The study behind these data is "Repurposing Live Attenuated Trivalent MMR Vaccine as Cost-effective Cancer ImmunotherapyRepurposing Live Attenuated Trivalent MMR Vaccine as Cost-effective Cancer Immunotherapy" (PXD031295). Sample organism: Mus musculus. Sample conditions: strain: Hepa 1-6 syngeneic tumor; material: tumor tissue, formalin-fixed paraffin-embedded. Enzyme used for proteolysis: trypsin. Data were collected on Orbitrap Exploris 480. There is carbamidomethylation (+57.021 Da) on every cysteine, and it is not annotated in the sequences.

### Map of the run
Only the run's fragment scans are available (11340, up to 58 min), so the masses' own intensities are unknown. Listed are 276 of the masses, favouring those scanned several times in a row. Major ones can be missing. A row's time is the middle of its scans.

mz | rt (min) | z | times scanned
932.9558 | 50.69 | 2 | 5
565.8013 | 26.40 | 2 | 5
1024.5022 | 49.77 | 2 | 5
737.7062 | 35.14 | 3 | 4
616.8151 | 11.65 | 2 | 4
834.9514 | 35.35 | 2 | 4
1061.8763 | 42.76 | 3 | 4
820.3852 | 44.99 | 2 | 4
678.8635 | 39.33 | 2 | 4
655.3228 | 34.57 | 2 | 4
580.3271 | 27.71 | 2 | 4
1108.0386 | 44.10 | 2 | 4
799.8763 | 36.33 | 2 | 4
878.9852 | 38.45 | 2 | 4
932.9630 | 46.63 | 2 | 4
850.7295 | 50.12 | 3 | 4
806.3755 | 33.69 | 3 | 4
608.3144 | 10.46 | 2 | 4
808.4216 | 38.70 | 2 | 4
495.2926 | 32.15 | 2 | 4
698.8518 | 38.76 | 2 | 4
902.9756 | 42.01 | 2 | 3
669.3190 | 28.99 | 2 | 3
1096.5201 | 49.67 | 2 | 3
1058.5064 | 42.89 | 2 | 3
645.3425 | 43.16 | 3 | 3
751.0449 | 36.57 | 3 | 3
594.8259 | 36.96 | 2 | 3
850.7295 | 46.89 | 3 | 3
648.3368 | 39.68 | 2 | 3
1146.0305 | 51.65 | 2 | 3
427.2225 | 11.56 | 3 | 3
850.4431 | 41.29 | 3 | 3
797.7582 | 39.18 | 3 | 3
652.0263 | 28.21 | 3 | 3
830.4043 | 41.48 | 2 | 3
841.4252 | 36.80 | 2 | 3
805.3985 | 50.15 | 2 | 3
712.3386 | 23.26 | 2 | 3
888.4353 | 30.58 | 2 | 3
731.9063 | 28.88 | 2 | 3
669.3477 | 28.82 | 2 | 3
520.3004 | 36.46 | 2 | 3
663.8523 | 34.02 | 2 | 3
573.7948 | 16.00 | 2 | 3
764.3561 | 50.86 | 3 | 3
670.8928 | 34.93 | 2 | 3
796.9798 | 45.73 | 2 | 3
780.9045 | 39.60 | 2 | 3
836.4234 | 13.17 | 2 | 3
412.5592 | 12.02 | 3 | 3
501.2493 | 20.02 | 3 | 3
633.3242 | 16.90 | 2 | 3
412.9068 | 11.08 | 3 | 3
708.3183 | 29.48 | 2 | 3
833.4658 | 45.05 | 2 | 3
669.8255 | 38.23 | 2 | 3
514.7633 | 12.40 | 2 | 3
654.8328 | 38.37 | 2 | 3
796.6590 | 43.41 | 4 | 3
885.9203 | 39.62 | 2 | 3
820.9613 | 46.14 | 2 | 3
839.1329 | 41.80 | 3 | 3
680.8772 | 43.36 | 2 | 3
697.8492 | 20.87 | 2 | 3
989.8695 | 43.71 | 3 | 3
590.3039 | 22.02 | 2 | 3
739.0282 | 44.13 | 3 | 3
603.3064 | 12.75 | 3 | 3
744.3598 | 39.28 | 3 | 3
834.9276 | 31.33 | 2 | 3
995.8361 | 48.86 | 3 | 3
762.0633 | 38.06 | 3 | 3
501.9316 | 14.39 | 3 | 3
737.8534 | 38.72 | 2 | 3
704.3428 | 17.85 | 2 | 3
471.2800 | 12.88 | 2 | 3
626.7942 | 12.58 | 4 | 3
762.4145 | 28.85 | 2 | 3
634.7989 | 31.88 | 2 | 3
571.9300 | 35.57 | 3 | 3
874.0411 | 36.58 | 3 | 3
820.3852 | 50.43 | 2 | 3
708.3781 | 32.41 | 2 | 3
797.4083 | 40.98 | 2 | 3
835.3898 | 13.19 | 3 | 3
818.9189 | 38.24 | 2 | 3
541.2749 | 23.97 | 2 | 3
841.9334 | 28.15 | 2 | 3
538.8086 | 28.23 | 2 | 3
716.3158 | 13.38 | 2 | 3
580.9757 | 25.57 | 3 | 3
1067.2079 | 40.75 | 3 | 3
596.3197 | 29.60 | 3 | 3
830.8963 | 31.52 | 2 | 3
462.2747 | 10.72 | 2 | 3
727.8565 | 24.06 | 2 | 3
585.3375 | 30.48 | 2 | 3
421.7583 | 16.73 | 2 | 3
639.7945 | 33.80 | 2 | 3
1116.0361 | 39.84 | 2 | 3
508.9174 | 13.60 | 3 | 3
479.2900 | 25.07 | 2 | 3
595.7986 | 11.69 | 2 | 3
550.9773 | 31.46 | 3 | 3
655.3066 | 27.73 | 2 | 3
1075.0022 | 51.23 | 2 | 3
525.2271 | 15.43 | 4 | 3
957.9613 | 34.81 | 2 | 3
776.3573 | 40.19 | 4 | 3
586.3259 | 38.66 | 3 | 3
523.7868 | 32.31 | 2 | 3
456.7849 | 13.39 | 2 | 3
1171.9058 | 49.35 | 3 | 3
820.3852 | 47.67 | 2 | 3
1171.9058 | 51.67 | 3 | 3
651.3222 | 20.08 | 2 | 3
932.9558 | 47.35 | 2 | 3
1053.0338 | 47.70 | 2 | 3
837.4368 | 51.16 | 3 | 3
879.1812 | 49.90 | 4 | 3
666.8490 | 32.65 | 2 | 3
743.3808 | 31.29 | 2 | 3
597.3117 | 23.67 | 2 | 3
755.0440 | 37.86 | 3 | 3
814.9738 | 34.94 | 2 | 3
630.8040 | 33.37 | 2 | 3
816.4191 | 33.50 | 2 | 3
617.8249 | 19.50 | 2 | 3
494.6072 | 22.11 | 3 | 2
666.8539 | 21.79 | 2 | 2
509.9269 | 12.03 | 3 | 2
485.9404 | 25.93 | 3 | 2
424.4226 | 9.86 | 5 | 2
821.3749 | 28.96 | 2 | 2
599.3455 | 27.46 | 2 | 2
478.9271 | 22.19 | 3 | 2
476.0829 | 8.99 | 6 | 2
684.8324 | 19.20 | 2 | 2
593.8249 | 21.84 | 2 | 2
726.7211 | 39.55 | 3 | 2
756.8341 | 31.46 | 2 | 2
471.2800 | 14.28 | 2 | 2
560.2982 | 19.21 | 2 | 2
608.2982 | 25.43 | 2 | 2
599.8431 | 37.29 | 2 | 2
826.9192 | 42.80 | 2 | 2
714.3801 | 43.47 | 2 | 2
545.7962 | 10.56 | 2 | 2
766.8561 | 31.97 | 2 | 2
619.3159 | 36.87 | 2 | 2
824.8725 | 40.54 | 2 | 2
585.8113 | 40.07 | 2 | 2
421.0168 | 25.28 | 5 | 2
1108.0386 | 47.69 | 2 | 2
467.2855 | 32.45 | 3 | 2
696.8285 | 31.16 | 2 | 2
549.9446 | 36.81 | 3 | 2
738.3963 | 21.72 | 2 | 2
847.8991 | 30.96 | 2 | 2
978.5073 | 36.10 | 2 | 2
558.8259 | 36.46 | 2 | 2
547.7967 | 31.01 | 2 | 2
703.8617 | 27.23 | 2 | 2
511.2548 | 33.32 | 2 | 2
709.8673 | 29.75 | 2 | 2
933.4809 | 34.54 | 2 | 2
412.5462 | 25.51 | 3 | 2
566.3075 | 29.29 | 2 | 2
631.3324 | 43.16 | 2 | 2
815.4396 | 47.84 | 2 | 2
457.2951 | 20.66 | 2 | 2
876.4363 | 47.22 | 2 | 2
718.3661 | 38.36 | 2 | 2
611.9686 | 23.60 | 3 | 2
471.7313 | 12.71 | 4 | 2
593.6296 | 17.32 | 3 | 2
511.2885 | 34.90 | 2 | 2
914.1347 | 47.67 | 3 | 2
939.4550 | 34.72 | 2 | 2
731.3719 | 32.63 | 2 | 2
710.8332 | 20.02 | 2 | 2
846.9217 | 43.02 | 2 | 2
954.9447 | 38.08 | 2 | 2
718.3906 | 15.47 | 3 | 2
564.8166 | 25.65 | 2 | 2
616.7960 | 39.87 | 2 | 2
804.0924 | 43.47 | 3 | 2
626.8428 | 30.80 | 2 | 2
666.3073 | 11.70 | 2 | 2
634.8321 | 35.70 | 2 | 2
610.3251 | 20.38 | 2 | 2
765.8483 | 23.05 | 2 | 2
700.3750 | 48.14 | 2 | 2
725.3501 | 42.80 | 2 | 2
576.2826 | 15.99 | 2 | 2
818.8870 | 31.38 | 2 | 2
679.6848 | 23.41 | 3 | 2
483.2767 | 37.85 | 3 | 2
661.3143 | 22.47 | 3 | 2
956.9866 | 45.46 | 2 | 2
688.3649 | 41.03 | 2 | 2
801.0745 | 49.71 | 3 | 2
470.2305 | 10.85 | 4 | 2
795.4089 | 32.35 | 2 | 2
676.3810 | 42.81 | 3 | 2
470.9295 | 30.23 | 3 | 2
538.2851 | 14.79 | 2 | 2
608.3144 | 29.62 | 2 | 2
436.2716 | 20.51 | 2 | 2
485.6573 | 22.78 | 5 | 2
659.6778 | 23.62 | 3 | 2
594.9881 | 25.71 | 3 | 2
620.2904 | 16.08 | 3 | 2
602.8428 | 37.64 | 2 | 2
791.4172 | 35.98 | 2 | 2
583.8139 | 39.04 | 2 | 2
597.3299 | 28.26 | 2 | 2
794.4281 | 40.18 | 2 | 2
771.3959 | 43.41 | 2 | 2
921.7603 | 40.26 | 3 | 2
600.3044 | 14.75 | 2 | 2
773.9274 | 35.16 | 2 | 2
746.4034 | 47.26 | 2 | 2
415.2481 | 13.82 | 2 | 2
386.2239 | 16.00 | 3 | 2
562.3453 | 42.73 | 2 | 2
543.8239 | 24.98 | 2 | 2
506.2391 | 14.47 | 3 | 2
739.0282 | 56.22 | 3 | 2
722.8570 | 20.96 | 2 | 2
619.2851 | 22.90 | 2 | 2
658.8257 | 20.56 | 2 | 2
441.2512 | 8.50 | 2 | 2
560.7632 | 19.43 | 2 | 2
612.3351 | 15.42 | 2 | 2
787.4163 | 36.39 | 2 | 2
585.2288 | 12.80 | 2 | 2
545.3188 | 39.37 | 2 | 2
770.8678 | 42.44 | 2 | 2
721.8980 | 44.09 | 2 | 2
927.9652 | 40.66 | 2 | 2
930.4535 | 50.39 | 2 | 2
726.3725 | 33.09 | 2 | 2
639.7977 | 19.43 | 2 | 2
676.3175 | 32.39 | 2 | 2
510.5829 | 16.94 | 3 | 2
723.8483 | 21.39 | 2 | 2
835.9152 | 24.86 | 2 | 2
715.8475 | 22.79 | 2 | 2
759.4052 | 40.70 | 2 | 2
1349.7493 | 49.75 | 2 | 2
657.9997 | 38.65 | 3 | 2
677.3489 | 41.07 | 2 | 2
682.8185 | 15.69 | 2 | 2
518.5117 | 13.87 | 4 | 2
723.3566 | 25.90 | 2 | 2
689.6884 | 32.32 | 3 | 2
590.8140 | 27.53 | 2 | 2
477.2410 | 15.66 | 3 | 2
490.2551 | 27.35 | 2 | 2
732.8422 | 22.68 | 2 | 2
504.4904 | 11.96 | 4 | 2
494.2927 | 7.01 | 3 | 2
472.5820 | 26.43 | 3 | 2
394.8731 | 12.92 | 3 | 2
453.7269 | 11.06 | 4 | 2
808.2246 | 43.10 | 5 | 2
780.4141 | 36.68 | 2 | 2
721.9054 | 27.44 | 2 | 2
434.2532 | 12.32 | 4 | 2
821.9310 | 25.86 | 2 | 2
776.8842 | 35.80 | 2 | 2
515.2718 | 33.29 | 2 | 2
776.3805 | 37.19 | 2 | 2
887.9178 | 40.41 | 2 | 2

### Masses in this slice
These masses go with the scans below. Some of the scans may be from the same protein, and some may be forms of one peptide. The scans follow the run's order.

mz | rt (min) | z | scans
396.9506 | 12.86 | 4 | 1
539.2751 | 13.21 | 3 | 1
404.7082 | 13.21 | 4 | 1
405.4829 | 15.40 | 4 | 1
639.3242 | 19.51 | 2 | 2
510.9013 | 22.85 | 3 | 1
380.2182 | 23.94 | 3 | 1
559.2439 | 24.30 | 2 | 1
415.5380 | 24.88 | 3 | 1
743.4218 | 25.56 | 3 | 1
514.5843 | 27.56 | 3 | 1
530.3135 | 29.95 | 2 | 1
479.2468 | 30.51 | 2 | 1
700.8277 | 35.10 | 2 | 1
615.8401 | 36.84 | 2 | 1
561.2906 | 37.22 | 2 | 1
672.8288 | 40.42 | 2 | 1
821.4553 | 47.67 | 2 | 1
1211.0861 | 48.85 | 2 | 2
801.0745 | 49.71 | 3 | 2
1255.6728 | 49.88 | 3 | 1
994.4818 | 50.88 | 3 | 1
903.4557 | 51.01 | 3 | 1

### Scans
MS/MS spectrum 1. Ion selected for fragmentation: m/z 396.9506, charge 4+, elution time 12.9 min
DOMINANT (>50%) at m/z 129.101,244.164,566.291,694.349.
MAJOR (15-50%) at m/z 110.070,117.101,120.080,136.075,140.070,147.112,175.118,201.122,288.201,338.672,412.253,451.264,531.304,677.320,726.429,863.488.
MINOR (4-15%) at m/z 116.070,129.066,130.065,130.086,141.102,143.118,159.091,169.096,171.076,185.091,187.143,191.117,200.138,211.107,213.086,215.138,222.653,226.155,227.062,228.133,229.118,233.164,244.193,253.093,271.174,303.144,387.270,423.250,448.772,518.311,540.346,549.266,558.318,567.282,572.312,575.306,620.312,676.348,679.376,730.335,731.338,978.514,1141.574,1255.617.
Likeliest peptide: VETNYDHWKPAPK
Probability: 99%
From: N-acylethanolamine-hydrolyzing acid amidase (Naaa, Q9D7V9)
Ions assigned:
y1: 147.11
y2: 244.16
y4: 412.25
y5: 540.35
y6: 726.43
y7: 863.49
y8: 978.51
y9: 1141.57
y10: 1255.62
b2: 229.12
y1-H2O: 129.10
y1-NH3: 130.09
y2-H2O: 226.16
b2-H2O: 211.11
a2: 201.12
imm. H: 110.07
imm. Y: 136.08
imm. W: 159.09

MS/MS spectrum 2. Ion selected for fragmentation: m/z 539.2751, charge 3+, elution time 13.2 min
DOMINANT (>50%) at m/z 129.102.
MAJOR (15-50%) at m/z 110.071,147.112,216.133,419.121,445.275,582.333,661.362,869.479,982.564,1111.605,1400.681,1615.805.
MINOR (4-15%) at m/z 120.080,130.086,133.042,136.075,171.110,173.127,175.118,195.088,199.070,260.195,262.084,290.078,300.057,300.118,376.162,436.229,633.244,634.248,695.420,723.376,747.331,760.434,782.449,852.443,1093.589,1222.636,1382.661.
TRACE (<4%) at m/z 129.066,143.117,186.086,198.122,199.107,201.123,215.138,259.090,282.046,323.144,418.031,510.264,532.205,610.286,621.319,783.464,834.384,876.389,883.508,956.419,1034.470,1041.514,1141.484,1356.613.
Likeliest peptide: SKCEELSSLHGQLK
Probability: 99%
From: Ribosome-binding protein 1 (Rrbp1, Q99PL5)
Ions assigned:
y1: 147.11
y2: 260.20
y4: 445.28
y5: 582.33
y6: 695.42
y7: 782.45
y8: 869.48
y9: 982.56
y10: 1111.61
y12: 1400.68
y13 3+: 510.26
b2: 216.13
b3: 376.16
b5: 634.25
b6: 747.33
b9: 1034.47
b12: 1356.61
y1-H2O: 129.10
y1-NH3: 130.09
y10-H2O: 1093.59
y11-H2O: 1222.64
y12-H2O: 1382.66
b2-H2O: 198.12
b2-NH3: 199.11
p: 1615.81
int(LS-CO): 173.13
int(GQ): 186.09
int(HG): 195.09
int(LS): 201.12
int(EE): 259.09
int(CE-CO): 262.08
int(CE): 290.08
int(HGQ): 323.14
int(CEE): 419.12
int(LHGQ): 436.23
int(CEEL): 532.21
imm. H: 110.07
imm. C(cam): 133.04

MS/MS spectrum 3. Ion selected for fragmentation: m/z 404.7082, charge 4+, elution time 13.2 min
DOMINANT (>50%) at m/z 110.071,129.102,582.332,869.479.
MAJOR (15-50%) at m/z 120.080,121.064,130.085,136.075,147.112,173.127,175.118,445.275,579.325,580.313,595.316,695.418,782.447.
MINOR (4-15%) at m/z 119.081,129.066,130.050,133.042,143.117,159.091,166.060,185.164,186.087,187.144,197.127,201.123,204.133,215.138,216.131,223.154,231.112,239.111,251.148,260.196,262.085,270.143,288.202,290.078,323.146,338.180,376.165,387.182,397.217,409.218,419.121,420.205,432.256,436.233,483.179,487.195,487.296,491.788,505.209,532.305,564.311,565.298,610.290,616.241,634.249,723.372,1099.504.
The same neutral mass as scan 2, at another charge and at about the same time. The peaks in common include scan 2's b5, y1, y2, y4, y5, y6, y7 and y8.
Likeliest peptide: SKCEELSSLHGQLK
Probability: 99%
From: Ribosome-binding protein 1 (Rrbp1, Q99PL5)
Ions assigned:
y1: 147.11
y2: 260.20
y4: 445.28
y5: 582.33
y6: 695.42
y7: 782.45
y8: 869.48
y9 2+: 491.79
b2: 216.13
b3: 376.17
b4: 505.21
b5: 634.25
y1-H2O: 129.10
y1-NH3: 130.09
b4-H2O: 487.20
b5-H2O: 616.24
int(LS-CO): 173.13
int(GQ): 186.09
int(LS): 201.12
int(LH-CO): 223.15
int(LH): 251.15
int(CE-CO): 262.09
int(CE): 290.08
int(HGQ): 323.15
int(SLH): 338.18
int(CEE): 419.12
imm. H: 110.07
imm. C(cam): 133.04

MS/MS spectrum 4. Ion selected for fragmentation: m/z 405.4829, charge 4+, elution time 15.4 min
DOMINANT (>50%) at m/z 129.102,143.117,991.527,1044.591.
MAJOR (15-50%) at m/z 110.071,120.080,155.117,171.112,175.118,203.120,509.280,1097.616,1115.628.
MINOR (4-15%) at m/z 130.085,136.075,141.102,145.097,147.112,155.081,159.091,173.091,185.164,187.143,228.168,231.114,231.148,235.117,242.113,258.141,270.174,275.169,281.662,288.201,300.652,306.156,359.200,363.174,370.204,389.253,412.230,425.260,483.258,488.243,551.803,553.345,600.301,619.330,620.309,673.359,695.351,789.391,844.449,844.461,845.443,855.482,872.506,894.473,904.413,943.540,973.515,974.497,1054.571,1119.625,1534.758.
Likeliest peptide: GLVMVKPGSIQPHQK
Probability: 99%
From: Elongation factor Tu, mitochondrial (Tufm, Q8BFR5)
Ions assigned:
y1: 147.11
y2: 275.17
y3: 412.23
y4: 509.28
y8: 894.47
y9: 991.53
y10: 1119.63
b2: 171.11
y1-H2O: 129.10
y1-NH3: 130.09
y2-NH3: 258.14
y5-NH3: 620.31
y9-H2O: 973.52
y9-NH3: 974.50
y10-NH3 2+: 551.80
a2: 143.12
int(PGS): 242.11
int(QPH): 363.17
int(KPGS): 370.20
imm. H: 110.07
Looks chimeric with: VATAYRPPALR (3+, m/z 405.57): y1 175.12, y2 288.20, y5 553.35, y7 872.51, y8 943.54, y9 1044.59, y10 1115.63

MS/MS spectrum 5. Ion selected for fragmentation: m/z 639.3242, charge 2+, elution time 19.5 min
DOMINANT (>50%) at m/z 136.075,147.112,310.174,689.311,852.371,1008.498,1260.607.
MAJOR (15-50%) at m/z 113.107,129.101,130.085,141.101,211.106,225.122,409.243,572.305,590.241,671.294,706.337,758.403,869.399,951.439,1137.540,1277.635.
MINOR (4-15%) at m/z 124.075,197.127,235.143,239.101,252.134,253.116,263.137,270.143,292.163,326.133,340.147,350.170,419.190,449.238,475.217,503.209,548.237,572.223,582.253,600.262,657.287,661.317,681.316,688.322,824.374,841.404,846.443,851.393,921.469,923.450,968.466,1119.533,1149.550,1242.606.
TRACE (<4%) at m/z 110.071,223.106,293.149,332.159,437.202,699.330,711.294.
Likeliest peptide: LVDVM[+15.9949]DVNTQK
Probability: 55%
From: Lysine-specific demethylase 2B (Kdm2b, Q6P1G2), if the peptide is right
Ions assigned:
y1: 147.11
y7: 851.39
b6: 689.31
y1-H2O: 129.10
y1-NH3: 130.09
y5-NH3: 572.31
b3-H2O: 310.17
b4-H2O: 409.24
b6-H2O: 671.29
p: 1277.64

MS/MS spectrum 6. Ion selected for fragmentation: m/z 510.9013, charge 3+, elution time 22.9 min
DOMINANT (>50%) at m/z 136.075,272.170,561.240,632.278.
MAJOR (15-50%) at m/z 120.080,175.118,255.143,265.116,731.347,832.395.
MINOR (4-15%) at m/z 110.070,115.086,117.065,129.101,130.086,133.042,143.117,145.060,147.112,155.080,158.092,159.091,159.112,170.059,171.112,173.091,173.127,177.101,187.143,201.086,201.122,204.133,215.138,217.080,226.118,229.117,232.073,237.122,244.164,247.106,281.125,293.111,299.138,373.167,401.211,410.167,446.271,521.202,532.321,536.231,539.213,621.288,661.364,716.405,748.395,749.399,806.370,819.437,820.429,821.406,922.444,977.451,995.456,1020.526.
Likeliest peptide: GSVEYYTVACEPR
Probability: 99%
From: Ear6 protein (Ear6, Q923L7)
Ions assigned:
y1: 175.12
y2: 272.17
y3: 401.21
y4: 561.24
y4 2+: 281.13
y5: 632.28
y6: 731.35
y7: 832.40
y8: 995.46
b2: 145.06
b4: 373.17
b5: 536.23
y1-NH3: 158.09
y2-NH3: 255.14
y8-H2O: 977.45
b3-H2O: 226.12
a2: 117.07
int(VA-CO): 143.12
int(VA): 171.11
int(TV-CO): 173.13
int(TV): 201.12
int(VE): 229.12
int(AC): 232.07
int(YT-CO): 237.12
int(YT-H2O): 247.11
int(YT): 265.12
int(EY): 293.11
imm. C(cam): 133.04
imm. Y: 136.08

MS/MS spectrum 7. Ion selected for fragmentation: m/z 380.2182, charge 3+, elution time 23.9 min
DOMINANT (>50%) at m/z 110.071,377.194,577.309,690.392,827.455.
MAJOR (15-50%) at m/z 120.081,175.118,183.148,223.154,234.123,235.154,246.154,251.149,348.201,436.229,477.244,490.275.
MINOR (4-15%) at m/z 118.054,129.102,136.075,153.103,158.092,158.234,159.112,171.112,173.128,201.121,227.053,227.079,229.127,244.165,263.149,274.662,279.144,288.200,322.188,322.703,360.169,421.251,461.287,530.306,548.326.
Likeliest peptide: TPLHLSIMAR
Probability: 99%
From: Rabankyrin-5 (Ankfy1, Q810B6)
Ions assigned:
y1: 175.12
y2: 246.15
y3: 377.19
y4: 490.28
y5: 577.31
y6: 690.39
y7: 827.46
y1-NH3: 158.09
y2-NH3: 229.13
y3-NH3: 360.17
a2: 171.11
int(LS-CO): 173.13
int(LS): 201.12
int(LH-CO): 223.15
int(LH): 251.15
int(PLH): 348.20
int(PLHL): 461.29
imm. H: 110.07

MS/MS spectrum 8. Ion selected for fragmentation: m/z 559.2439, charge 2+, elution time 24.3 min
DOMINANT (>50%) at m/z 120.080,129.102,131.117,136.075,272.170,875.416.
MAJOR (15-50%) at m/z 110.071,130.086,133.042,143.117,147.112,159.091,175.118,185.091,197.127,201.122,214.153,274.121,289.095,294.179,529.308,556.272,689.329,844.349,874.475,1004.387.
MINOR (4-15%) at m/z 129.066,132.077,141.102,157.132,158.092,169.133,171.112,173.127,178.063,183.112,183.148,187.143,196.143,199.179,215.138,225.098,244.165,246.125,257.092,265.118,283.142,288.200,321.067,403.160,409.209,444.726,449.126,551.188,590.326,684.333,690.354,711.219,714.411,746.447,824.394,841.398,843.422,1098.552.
Likeliest peptide: ICCQFDFK
Probability: 99%
From: Alpha-mannosidase 2 (Man2a1, P27046) (or a close relative)
Ions assigned:
y1: 147.11
y2: 294.18
y3: 409.21
y4: 556.27
y5: 684.33
y7: 1004.39
b2: 274.12
y1-H2O: 129.10
y1-NH3: 130.09
a2: 246.13
int(CCQ): 449.13
int(CQFD): 551.19
imm. F: 120.08
imm. C(cam): 133.04

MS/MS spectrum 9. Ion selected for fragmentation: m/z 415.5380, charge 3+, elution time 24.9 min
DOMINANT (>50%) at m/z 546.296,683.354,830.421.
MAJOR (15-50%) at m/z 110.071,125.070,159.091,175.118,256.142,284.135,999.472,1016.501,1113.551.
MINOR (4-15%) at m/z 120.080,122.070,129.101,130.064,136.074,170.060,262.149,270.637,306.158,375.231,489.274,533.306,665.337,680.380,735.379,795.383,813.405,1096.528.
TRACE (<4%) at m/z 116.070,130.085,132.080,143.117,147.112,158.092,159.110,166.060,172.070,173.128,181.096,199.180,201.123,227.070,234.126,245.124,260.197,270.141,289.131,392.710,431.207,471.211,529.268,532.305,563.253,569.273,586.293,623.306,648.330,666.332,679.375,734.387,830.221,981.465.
Likeliest peptide: MPWFHGNISR
Probability: 99%
From: Tyrosine-protein kinase SYK (Syk, P48025)
Ions assigned:
y1: 175.12
y2: 262.15
y3: 375.23
y4: 489.27
y5: 546.30
y6: 683.35
y7: 830.42
y8: 1016.50
y9: 1113.55
y1-NH3: 158.09
y2-NH3: 245.12
y5-NH3: 529.27
y6-H2O: 665.34
y6-NH3: 666.33
y8-NH3: 999.47
y9-NH3: 1096.53
int(GN): 172.07
int(IS-CO): 173.13
int(IS): 201.12
int(PW-CO): 256.14
int(PW): 284.14
int(PWF): 431.21
int(WFH): 471.21
imm. H: 110.07
imm. F: 120.08
imm. W: 159.09

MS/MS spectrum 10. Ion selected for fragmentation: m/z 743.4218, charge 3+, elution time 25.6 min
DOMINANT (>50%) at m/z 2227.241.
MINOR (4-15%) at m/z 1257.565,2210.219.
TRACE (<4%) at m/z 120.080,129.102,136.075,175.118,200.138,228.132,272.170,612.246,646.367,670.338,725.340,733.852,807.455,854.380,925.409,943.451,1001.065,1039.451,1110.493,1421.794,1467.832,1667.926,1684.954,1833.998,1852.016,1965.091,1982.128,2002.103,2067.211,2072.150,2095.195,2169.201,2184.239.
Likeliest peptide: RAPAAPSRPTIIRPAEPSLLD
Probability: 90%
From: Dynamin-2 (Dnm2, P39054)
Ions assigned:
y13: 1421.79
y19 2+: 1001.07
y20: 2072.15
b8: 807.46
b16: 1684.95
b19: 1982.13
b20: 2095.20
b14-NH3: 1467.83
b16-NH3: 1667.93
b18-NH3: 1852.02
b19-NH3: 1965.09
a20: 2067.21

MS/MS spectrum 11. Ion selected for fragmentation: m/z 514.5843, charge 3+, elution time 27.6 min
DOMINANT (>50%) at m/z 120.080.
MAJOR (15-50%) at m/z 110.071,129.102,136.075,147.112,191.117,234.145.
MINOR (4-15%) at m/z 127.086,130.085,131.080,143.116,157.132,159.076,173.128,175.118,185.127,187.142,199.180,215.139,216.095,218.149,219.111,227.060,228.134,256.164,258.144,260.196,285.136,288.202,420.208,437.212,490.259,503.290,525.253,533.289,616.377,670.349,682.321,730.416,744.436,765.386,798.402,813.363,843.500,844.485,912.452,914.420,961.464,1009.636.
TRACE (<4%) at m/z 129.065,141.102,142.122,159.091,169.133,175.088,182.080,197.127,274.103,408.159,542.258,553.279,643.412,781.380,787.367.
Likeliest peptide: FATNFYQHLADSK
Probability: 99%
From: Antithrombin-III (Serpinc1, P32261)
Ions assigned:
y1: 147.11
y2: 234.15
y3 2+: 175.09
y4: 420.21
y5: 533.29
y6: 670.35
y7: 798.40
y8: 961.46
b2: 219.11
y1-H2O: 129.10
y1-NH3: 130.09
y5-H2O 2+: 258.14
y7-NH3: 781.38
a2: 191.12
int(LA-CO): 157.13
int(LA): 185.13
int(TN): 216.10
int(ADS): 274.10
int(HLAD): 437.21
imm. H: 110.07
imm. F: 120.08
imm. Y: 136.08

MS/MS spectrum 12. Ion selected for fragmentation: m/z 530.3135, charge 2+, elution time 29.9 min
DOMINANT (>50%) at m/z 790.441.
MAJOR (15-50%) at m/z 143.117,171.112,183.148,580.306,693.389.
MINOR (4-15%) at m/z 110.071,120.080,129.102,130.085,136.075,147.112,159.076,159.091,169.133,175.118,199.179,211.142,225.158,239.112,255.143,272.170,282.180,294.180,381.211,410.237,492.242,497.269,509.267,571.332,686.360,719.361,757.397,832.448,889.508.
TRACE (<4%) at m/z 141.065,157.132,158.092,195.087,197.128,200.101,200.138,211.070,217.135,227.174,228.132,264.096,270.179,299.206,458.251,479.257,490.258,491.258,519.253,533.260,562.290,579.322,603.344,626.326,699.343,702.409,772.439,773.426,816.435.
Likeliest peptide: GIVPLAQSFK
Probability: 99%
From: Aldo-keto reductase family 1 member C13 (Akr1c13, Q8VC28)
Ions assigned:
y1: 147.11
y2: 294.18
y3: 381.21
y4: 509.27
y5: 580.31
y6: 693.39
y7: 790.44
y8: 889.51
b2: 171.11
b3: 270.18
y1-H2O: 129.10
y1-NH3: 130.09
y4-H2O: 491.26
y4-NH3: 492.24
y5-H2O: 562.29
a2: 143.12
int(VP-CO): 169.13
int(PL-CO): 183.15
int(VP): 197.13
int(AQ): 200.10
int(PL): 211.14
int(PLA): 282.18
int(PLAQ): 410.24
int(PLAQS): 497.27
imm. F: 120.08

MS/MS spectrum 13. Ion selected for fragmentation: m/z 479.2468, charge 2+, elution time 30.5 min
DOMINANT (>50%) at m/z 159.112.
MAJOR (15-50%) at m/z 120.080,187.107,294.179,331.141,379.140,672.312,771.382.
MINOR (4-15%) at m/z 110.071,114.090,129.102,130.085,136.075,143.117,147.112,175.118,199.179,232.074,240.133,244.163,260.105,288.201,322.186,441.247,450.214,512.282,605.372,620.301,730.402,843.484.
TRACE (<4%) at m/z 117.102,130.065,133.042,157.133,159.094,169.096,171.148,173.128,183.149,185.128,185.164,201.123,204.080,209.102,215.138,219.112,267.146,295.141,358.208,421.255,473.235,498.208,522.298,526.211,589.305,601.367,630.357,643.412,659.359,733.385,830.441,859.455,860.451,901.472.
Likeliest peptide: SVVCAFFK
Probability: 99%
From: Zinc finger CCCH domain-containing protein 15 (Zc3h15, Q3TIV5)
Ions assigned:
y1: 147.11
y2: 294.18
y3: 441.25
y4: 512.28
y5: 672.31
y6: 771.38
b2: 187.11
y1-H2O: 129.10
y1-NH3: 130.09
b2-H2O: 169.10
a2: 159.11
int(CA-CO): 204.08
int(AF): 219.11
int(CA): 232.07
int(VC): 260.11
int(FF-CO): 267.15
int(FF): 295.14
int(VCA): 331.14
int(CAF): 379.14
int(CAFF): 526.21
imm. F: 120.08
imm. C(cam): 133.04

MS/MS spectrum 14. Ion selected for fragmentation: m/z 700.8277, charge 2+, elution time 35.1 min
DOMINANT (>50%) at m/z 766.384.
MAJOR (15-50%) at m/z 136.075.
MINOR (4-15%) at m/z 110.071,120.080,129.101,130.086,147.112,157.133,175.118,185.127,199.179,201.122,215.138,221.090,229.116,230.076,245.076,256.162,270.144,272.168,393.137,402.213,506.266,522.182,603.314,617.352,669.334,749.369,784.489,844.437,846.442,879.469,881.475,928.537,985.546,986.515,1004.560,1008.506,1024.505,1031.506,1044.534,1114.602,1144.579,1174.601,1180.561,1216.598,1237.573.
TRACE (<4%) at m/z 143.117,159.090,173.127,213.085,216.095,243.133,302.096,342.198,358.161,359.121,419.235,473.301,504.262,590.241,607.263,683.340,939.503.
Likeliest peptide: YGGDEIPYSPFR
Probability: 99%
From: Filamin-C (Flnc, Q8VHX6)
Ions assigned:
y1: 175.12
y3: 419.24
y4: 506.27
y5: 669.33
y6: 766.38
y7: 879.47
y8: 1008.51
y10: 1180.56
y11: 1237.57
b2: 221.09
b4: 393.14
b5: 522.18
y3-NH3: 402.21
y6-NH3: 749.37
int(EI-CO): 215.14
int(GGD): 230.08
int(EI): 243.13
int(DE): 245.08
int(GDE): 302.10
int(DEI): 358.16
imm. F: 120.08
imm. Y: 136.08

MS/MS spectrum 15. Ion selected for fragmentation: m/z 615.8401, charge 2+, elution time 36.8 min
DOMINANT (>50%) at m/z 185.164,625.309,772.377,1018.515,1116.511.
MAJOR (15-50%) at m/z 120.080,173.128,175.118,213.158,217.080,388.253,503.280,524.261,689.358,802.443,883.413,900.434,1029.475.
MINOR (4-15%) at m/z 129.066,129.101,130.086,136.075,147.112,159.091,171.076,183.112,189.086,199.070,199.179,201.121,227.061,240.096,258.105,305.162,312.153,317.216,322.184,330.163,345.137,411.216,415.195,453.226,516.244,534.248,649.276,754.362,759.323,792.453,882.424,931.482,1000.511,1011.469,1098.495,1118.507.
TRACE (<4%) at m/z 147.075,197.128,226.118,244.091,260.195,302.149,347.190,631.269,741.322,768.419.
Likeliest peptide: LVSELWDAGIK
Probability: 99%
From: Histidine--tRNA ligase, cytoplasmic (Hars1, Q61035)
Ions assigned:
y1: 147.11
y2: 260.20
y3: 317.22
y4: 388.25
y5: 503.28
y6: 689.36
y7: 802.44
y8: 931.48
y9: 1018.52
b2: 213.16
y1-H2O: 129.10
y1-NH3: 130.09
y9-H2O: 1000.51
a2: 185.16
int(DAG): 244.09
int(SEL-H2O): 312.15
int(SEL): 330.16
int(LWD): 415.20
int(SELW): 516.24
imm. W: 159.09

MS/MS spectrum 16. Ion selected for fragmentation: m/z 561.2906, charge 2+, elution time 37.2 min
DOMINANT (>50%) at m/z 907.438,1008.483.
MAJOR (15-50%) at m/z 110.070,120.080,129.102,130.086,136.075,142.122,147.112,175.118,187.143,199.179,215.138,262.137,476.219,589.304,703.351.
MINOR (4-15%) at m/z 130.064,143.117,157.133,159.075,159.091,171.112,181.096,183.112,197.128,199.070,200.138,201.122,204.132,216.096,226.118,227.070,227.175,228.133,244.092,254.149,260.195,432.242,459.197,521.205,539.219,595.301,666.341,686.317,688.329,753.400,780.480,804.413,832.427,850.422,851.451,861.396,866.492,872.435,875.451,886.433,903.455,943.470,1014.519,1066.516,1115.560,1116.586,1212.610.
Likeliest peptide: ITGFNIWDR
Probability: 99%
From: Pentraxin-related protein PTX3 (Ptx3, P48759)
Ions assigned:
y1: 175.12
y3: 476.22
y4: 589.30
y5: 703.35
y6: 850.42
y7: 907.44
y8: 1008.48
b2: 215.14
b7: 832.43
y3-NH3: 459.20
y5-NH3: 686.32
b2-H2O: 197.13
b3-H2O: 254.15
a2: 187.14
int(TG): 159.08
int(NI-CO): 200.14
int(NI): 228.13
imm. F: 120.08
imm. W: 159.09

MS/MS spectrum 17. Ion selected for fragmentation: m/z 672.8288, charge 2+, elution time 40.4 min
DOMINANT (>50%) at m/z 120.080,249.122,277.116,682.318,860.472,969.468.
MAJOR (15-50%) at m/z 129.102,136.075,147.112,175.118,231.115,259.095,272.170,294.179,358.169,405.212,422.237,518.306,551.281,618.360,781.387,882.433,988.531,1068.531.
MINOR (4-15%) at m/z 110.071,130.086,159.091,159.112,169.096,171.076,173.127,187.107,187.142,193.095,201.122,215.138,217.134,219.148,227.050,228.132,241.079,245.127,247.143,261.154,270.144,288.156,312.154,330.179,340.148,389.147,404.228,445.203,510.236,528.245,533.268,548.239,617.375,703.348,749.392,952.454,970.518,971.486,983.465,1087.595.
Likeliest peptide: EFVSTVMEQFK
Probability: 99%
From: Integrin alpha-M (Itgam, P05555)
Ions assigned:
y1: 147.11
y2: 294.18
y3: 422.24
y4: 551.28
y5: 682.32
y6: 781.39
y7: 882.43
y8: 969.47
y9: 1068.53
b2: 277.12
y1-H2O: 129.10
y1-NH3: 130.09
y3-H2O: 404.23
y3-NH3: 405.21
y4-H2O: 533.27
b4-H2O: 445.20
a2: 249.12
int(VS-CO): 159.11
int(VS-H2O): 169.10
int(TV-CO): 173.13
int(VS): 187.11
int(TV): 201.12
int(FV-CO): 219.15
int(VM): 231.12
int(FV): 247.14
int(VST-H2O): 270.14
int(VST): 288.16
int(MEQ): 389.15
imm. F: 120.08

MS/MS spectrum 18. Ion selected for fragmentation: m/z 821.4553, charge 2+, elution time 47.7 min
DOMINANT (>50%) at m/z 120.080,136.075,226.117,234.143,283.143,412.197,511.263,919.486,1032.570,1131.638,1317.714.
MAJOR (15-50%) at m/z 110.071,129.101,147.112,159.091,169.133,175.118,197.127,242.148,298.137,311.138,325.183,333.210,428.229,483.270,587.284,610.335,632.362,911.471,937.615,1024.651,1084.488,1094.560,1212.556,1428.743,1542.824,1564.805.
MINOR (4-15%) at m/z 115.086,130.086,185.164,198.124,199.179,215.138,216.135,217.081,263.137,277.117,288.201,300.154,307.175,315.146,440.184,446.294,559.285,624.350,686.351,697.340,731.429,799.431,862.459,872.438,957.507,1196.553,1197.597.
Likeliest peptide: VPQWVLGMVGEIVSK
Probability: 99%
From: N-acylethanolamine-hydrolyzing acid amidase (Naaa, Q9D7V9)
Ions assigned:
y1: 147.11
y2: 234.14
y3: 333.21
y4: 446.29
y6: 632.36
y7: 731.43
y8: 862.46
y9: 919.49
y10: 1032.57
y11: 1131.64
y12: 1317.71
y14: 1542.82
b2: 197.13
b3: 325.18
b4: 511.26
b5: 610.34
b8: 911.47
y1-H2O: 129.10
y1-NH3: 130.09
y2-H2O: 216.14
y13-NH3: 1428.74
b3-H2O: 307.18
a2: 169.13
a4: 483.27
int(PQ-CO): 198.12
int(PQ): 226.12
int(GEI): 300.15
int(QW): 315.15
int(PQW): 412.20
int(PQWVL): 624.35
imm. W: 159.09

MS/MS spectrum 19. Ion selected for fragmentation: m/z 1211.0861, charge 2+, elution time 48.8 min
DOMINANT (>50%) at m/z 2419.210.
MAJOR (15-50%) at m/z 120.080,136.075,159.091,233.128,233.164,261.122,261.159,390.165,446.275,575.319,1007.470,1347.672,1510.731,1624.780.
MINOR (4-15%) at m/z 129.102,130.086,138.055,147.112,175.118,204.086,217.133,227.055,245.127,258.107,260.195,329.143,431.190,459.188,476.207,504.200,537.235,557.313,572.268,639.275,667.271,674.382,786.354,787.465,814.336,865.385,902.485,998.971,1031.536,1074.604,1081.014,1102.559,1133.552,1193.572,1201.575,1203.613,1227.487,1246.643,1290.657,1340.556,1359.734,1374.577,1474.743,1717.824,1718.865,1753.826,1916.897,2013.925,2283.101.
Likeliest peptide: FLFPYENYGSTAEDIVEWLK
Probability: 99%
From: Protein disulfide-isomerase A5 (Pdia5, Q921X9)
Ions assigned:
y1: 147.11
y2: 260.20
y3: 446.28
y4: 575.32
y5: 674.38
y6: 787.47
y7: 902.49
y8: 1031.54
y9: 1102.56
y10: 1203.61
y11: 1290.66
y12: 1347.67
y13: 1510.73
y14: 1624.78
y15: 1753.83
y16: 1916.90
y17: 2013.93
y17 2+: 1007.47
y18 2+: 1081.01
b2: 261.16
y1-H2O: 129.10
y1-NH3: 130.09
y4-H2O: 557.31
y17-NH3 2+: 998.97
a2: 233.16
int(FP-CO): 217.13
int(PY-CO): 233.13
int(FP): 245.13
int(PY): 261.12
int(PYE): 390.17
int(FPYE): 537.24
int(PYENY): 667.27
imm. F: 120.08
imm. Y: 136.08
imm. W: 159.09

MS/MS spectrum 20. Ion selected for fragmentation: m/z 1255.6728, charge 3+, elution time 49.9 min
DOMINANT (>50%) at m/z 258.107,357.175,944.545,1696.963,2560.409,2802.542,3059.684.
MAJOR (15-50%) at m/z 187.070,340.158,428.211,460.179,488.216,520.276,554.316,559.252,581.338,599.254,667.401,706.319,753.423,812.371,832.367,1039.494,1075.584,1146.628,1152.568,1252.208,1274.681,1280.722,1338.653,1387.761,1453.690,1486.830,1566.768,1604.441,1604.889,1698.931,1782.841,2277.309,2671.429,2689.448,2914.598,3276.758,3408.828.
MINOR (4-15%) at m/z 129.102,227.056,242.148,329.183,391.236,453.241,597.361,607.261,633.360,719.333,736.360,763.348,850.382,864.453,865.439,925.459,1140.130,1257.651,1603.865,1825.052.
Likeliest peptide: DAAVMAFGSILEGPEPNQLKPLVIQAMPTLIELMK
Probability: 99%
From: Importin subunit beta-1 (Kpnb1, P70168)
Ions assigned:
y3: 391.24
y4: 520.28
y5: 633.36
y8: 944.55
y9: 1075.58
y10: 1146.63
y11: 1274.68
y12: 1387.76
y13: 1486.83
y15: 1696.96
y16: 1825.05
y20: 2277.31
y22 2+: 1252.21
y23: 2560.41
y23 2+: 1280.72
y24: 2689.45
y25: 2802.54
y28: 3059.68
y29 2+: 1603.87
y31: 3408.83
b2: 187.07
b3: 258.11
b4: 357.18
b5: 488.22
b6: 559.25
b7: 706.32
b8: 763.35
b9: 850.38
y1-H2O: 129.10
y11-NH3: 1257.65
y24-H2O: 2671.43
b9-H2O: 832.37
a4: 329.18
int(QL): 242.15
int(PNQ): 340.16
int(PNQL): 453.24
int(PTLIE): 554.32
int(PNQLK): 581.34
int(PTLIEL): 667.40

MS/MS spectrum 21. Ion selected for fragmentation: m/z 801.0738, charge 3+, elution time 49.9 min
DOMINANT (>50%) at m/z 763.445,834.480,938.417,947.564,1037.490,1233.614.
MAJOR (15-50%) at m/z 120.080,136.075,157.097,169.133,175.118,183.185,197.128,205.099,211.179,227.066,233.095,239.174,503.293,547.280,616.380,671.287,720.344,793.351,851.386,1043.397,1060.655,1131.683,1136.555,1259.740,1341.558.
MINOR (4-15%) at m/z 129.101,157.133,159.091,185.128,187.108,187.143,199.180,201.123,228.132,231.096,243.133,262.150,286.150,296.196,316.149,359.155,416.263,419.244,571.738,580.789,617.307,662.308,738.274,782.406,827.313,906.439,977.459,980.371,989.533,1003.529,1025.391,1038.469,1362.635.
Likeliest peptide: TMADSSYASEVQAILAFLSLQR
Probability: 99%
From: Fermitin family homolog 3 (Fermt3, Q8K1B8)
Ions assigned:
y1: 175.12
y3: 416.26
y4: 503.29
y5: 616.38
y6: 763.45
y7: 834.48
y8: 947.56
y9: 1060.66
y10: 1131.68
y11: 1259.74
b2: 233.10
b8: 827.31
b10: 1043.40
b13: 1341.56
y2-NH3: 286.15
b7-H2O: 738.27
b10-H2O: 1025.39
a2: 205.10
int(AI-CO): 157.13
int(AI): 185.13
int(LS): 201.12
int(VQ): 228.13
int(SEV): 316.15
imm. F: 120.08
imm. Y: 136.08

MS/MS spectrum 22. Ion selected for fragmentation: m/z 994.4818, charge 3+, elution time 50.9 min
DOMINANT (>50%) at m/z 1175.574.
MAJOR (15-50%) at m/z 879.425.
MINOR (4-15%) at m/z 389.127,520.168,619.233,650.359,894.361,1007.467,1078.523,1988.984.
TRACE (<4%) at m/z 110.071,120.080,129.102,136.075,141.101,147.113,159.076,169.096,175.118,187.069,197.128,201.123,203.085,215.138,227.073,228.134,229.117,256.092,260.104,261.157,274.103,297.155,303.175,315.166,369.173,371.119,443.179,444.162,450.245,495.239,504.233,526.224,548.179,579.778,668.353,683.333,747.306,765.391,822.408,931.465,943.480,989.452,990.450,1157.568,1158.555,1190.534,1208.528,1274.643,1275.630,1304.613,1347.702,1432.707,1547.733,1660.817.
Likeliest peptide: DASDMVQFINSILDGTVPAQGGDSIFQR
Probability: 99%
From: Protein disulfide-isomerase TMX3 (Tmx3, Q8BXZ1)
Ions assigned:
y1: 175.12
y2: 303.18
y3: 450.25
y5: 650.36
y6: 765.39
y7: 822.41
y8: 879.43
y10: 1078.52
y11: 1175.57
y12: 1274.64
y14: 1432.71
y15: 1547.73
y16: 1660.82
b2: 187.07
b3: 274.10
b4: 389.13
b5: 520.17
b6: 619.23
b7: 747.31
b8: 894.36
b11: 1208.53
y9-NH3: 990.45
y9-H2O 2+: 495.24
y11-H2O: 1157.57
y11-NH3: 1158.56
y11-NH3 2+: 579.78
b3-H2O: 256.09
b4-H2O: 371.12
a2: 159.08
int(PA-CO): 141.10
int(PA): 169.10
int(VP): 197.13
int(SI): 201.12
int(VQ): 228.13
int(LD): 229.12
int(FI): 261.16
int(PAQ): 297.16
int(INS): 315.17
int(PAQGGD): 526.22
imm. F: 120.08

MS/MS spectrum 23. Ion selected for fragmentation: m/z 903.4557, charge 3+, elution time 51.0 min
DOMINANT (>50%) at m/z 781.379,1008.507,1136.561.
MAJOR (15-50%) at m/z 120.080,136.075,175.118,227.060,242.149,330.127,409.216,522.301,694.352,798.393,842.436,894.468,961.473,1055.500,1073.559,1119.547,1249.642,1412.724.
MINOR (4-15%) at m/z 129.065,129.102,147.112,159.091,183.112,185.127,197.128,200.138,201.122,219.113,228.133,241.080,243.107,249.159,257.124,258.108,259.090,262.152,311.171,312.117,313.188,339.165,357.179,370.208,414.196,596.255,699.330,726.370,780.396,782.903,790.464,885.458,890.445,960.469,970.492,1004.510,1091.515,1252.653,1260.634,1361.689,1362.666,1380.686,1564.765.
Likeliest peptide: EEAIQQVADALQYLQNISGDIFSR
Probability: 99%
From: WASH complex subunit 1 (Washc1, Q8VDD8)
Ions assigned:
y1: 175.12
y2: 262.15
y3: 409.22
y4: 522.30
y6: 694.35
y7: 781.38
y8: 894.47
y9: 1008.51
y10: 1136.56
y11: 1249.64
y12: 1412.72
b2: 259.09
b3: 330.13
b6: 699.33
b7: 798.39
b10: 1055.50
y6-NH3 2+: 339.17
y10-NH3: 1119.55
b2-H2O: 241.08
b3-H2O: 312.12
b7-H2O: 780.40
int(IS-H2O): 183.11
int(AI): 185.13
int(QV-CO): 200.14
int(IS): 201.12
int(QV): 228.13
int(IQ): 242.15
int(QN): 243.11
int(QQ): 257.12
int(ADA): 258.11
int(AIQ): 313.19
int(IQQ): 370.21
int(QVAD): 414.20
imm. F: 120.08
imm. Y: 136.08

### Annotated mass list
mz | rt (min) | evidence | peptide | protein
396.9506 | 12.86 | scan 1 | VETNYDHWKPAPK | Naaa
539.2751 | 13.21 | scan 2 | SKCEELSSLHGQLK | Rrbp1
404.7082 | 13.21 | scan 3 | SKCEELSSLHGQLK | Rrbp1
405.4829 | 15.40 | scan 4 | GLVMVKPGSIQPHQK | Tufm
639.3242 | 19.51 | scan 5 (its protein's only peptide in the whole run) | LVDVM[+15.9949]DVNTQK (uncertain) | Kdm2b, if the peptide is right (rests on one peptide)
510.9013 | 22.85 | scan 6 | GSVEYYTVACEPR | Ear6
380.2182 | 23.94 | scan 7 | TPLHLSIMAR | Ankfy1
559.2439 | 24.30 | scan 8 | ICCQFDFK | Man2a1 (or a close relative)
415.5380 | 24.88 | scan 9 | MPWFHGNISR | Syk
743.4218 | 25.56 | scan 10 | RAPAAPSRPTIIRPAEPSLLD | Dnm2
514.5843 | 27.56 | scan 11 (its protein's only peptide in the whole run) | FATNFYQHLADSK | Serpinc1 (rests on one peptide)
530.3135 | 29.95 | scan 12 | GIVPLAQSFK | Akr1c13
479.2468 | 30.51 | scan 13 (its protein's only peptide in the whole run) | SVVCAFFK | Zc3h15 (rests on one peptide)
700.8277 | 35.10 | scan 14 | YGGDEIPYSPFR | Flnc
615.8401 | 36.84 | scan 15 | LVSELWDAGIK | Hars1
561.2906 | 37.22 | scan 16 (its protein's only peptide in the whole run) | ITGFNIWDR | Ptx3 (rests on one peptide)
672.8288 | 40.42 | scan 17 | EFVSTVMEQFK | Itgam
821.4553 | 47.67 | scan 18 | VPQWVLGMVGEIVSK | Naaa
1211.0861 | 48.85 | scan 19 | FLFPYENYGSTAEDIVEWLK | Pdia5
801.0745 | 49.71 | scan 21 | TMADSSYASEVQAILAFLSLQR | Fermt3
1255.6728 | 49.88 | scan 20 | DAAVMAFGSILEGPEPNQLKPLVIQAMPTLIELMK | Kpnb1
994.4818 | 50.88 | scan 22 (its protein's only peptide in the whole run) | DASDMVQFINSILDGTVPAQGGDSIFQR | Tmx3 (rests on one peptide)
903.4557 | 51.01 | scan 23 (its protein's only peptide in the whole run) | EEAIQQVADALQYLQNISGDIFSR | Washc1 (rests on one peptide)

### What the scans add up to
- Scans 1 and 18: 2 peptides of N-acylethanolamine-hydrolyzing acid amidase (Naaa, Q9D7V9). These scans cover residues 77-91 and 289-301 of its 362 residues.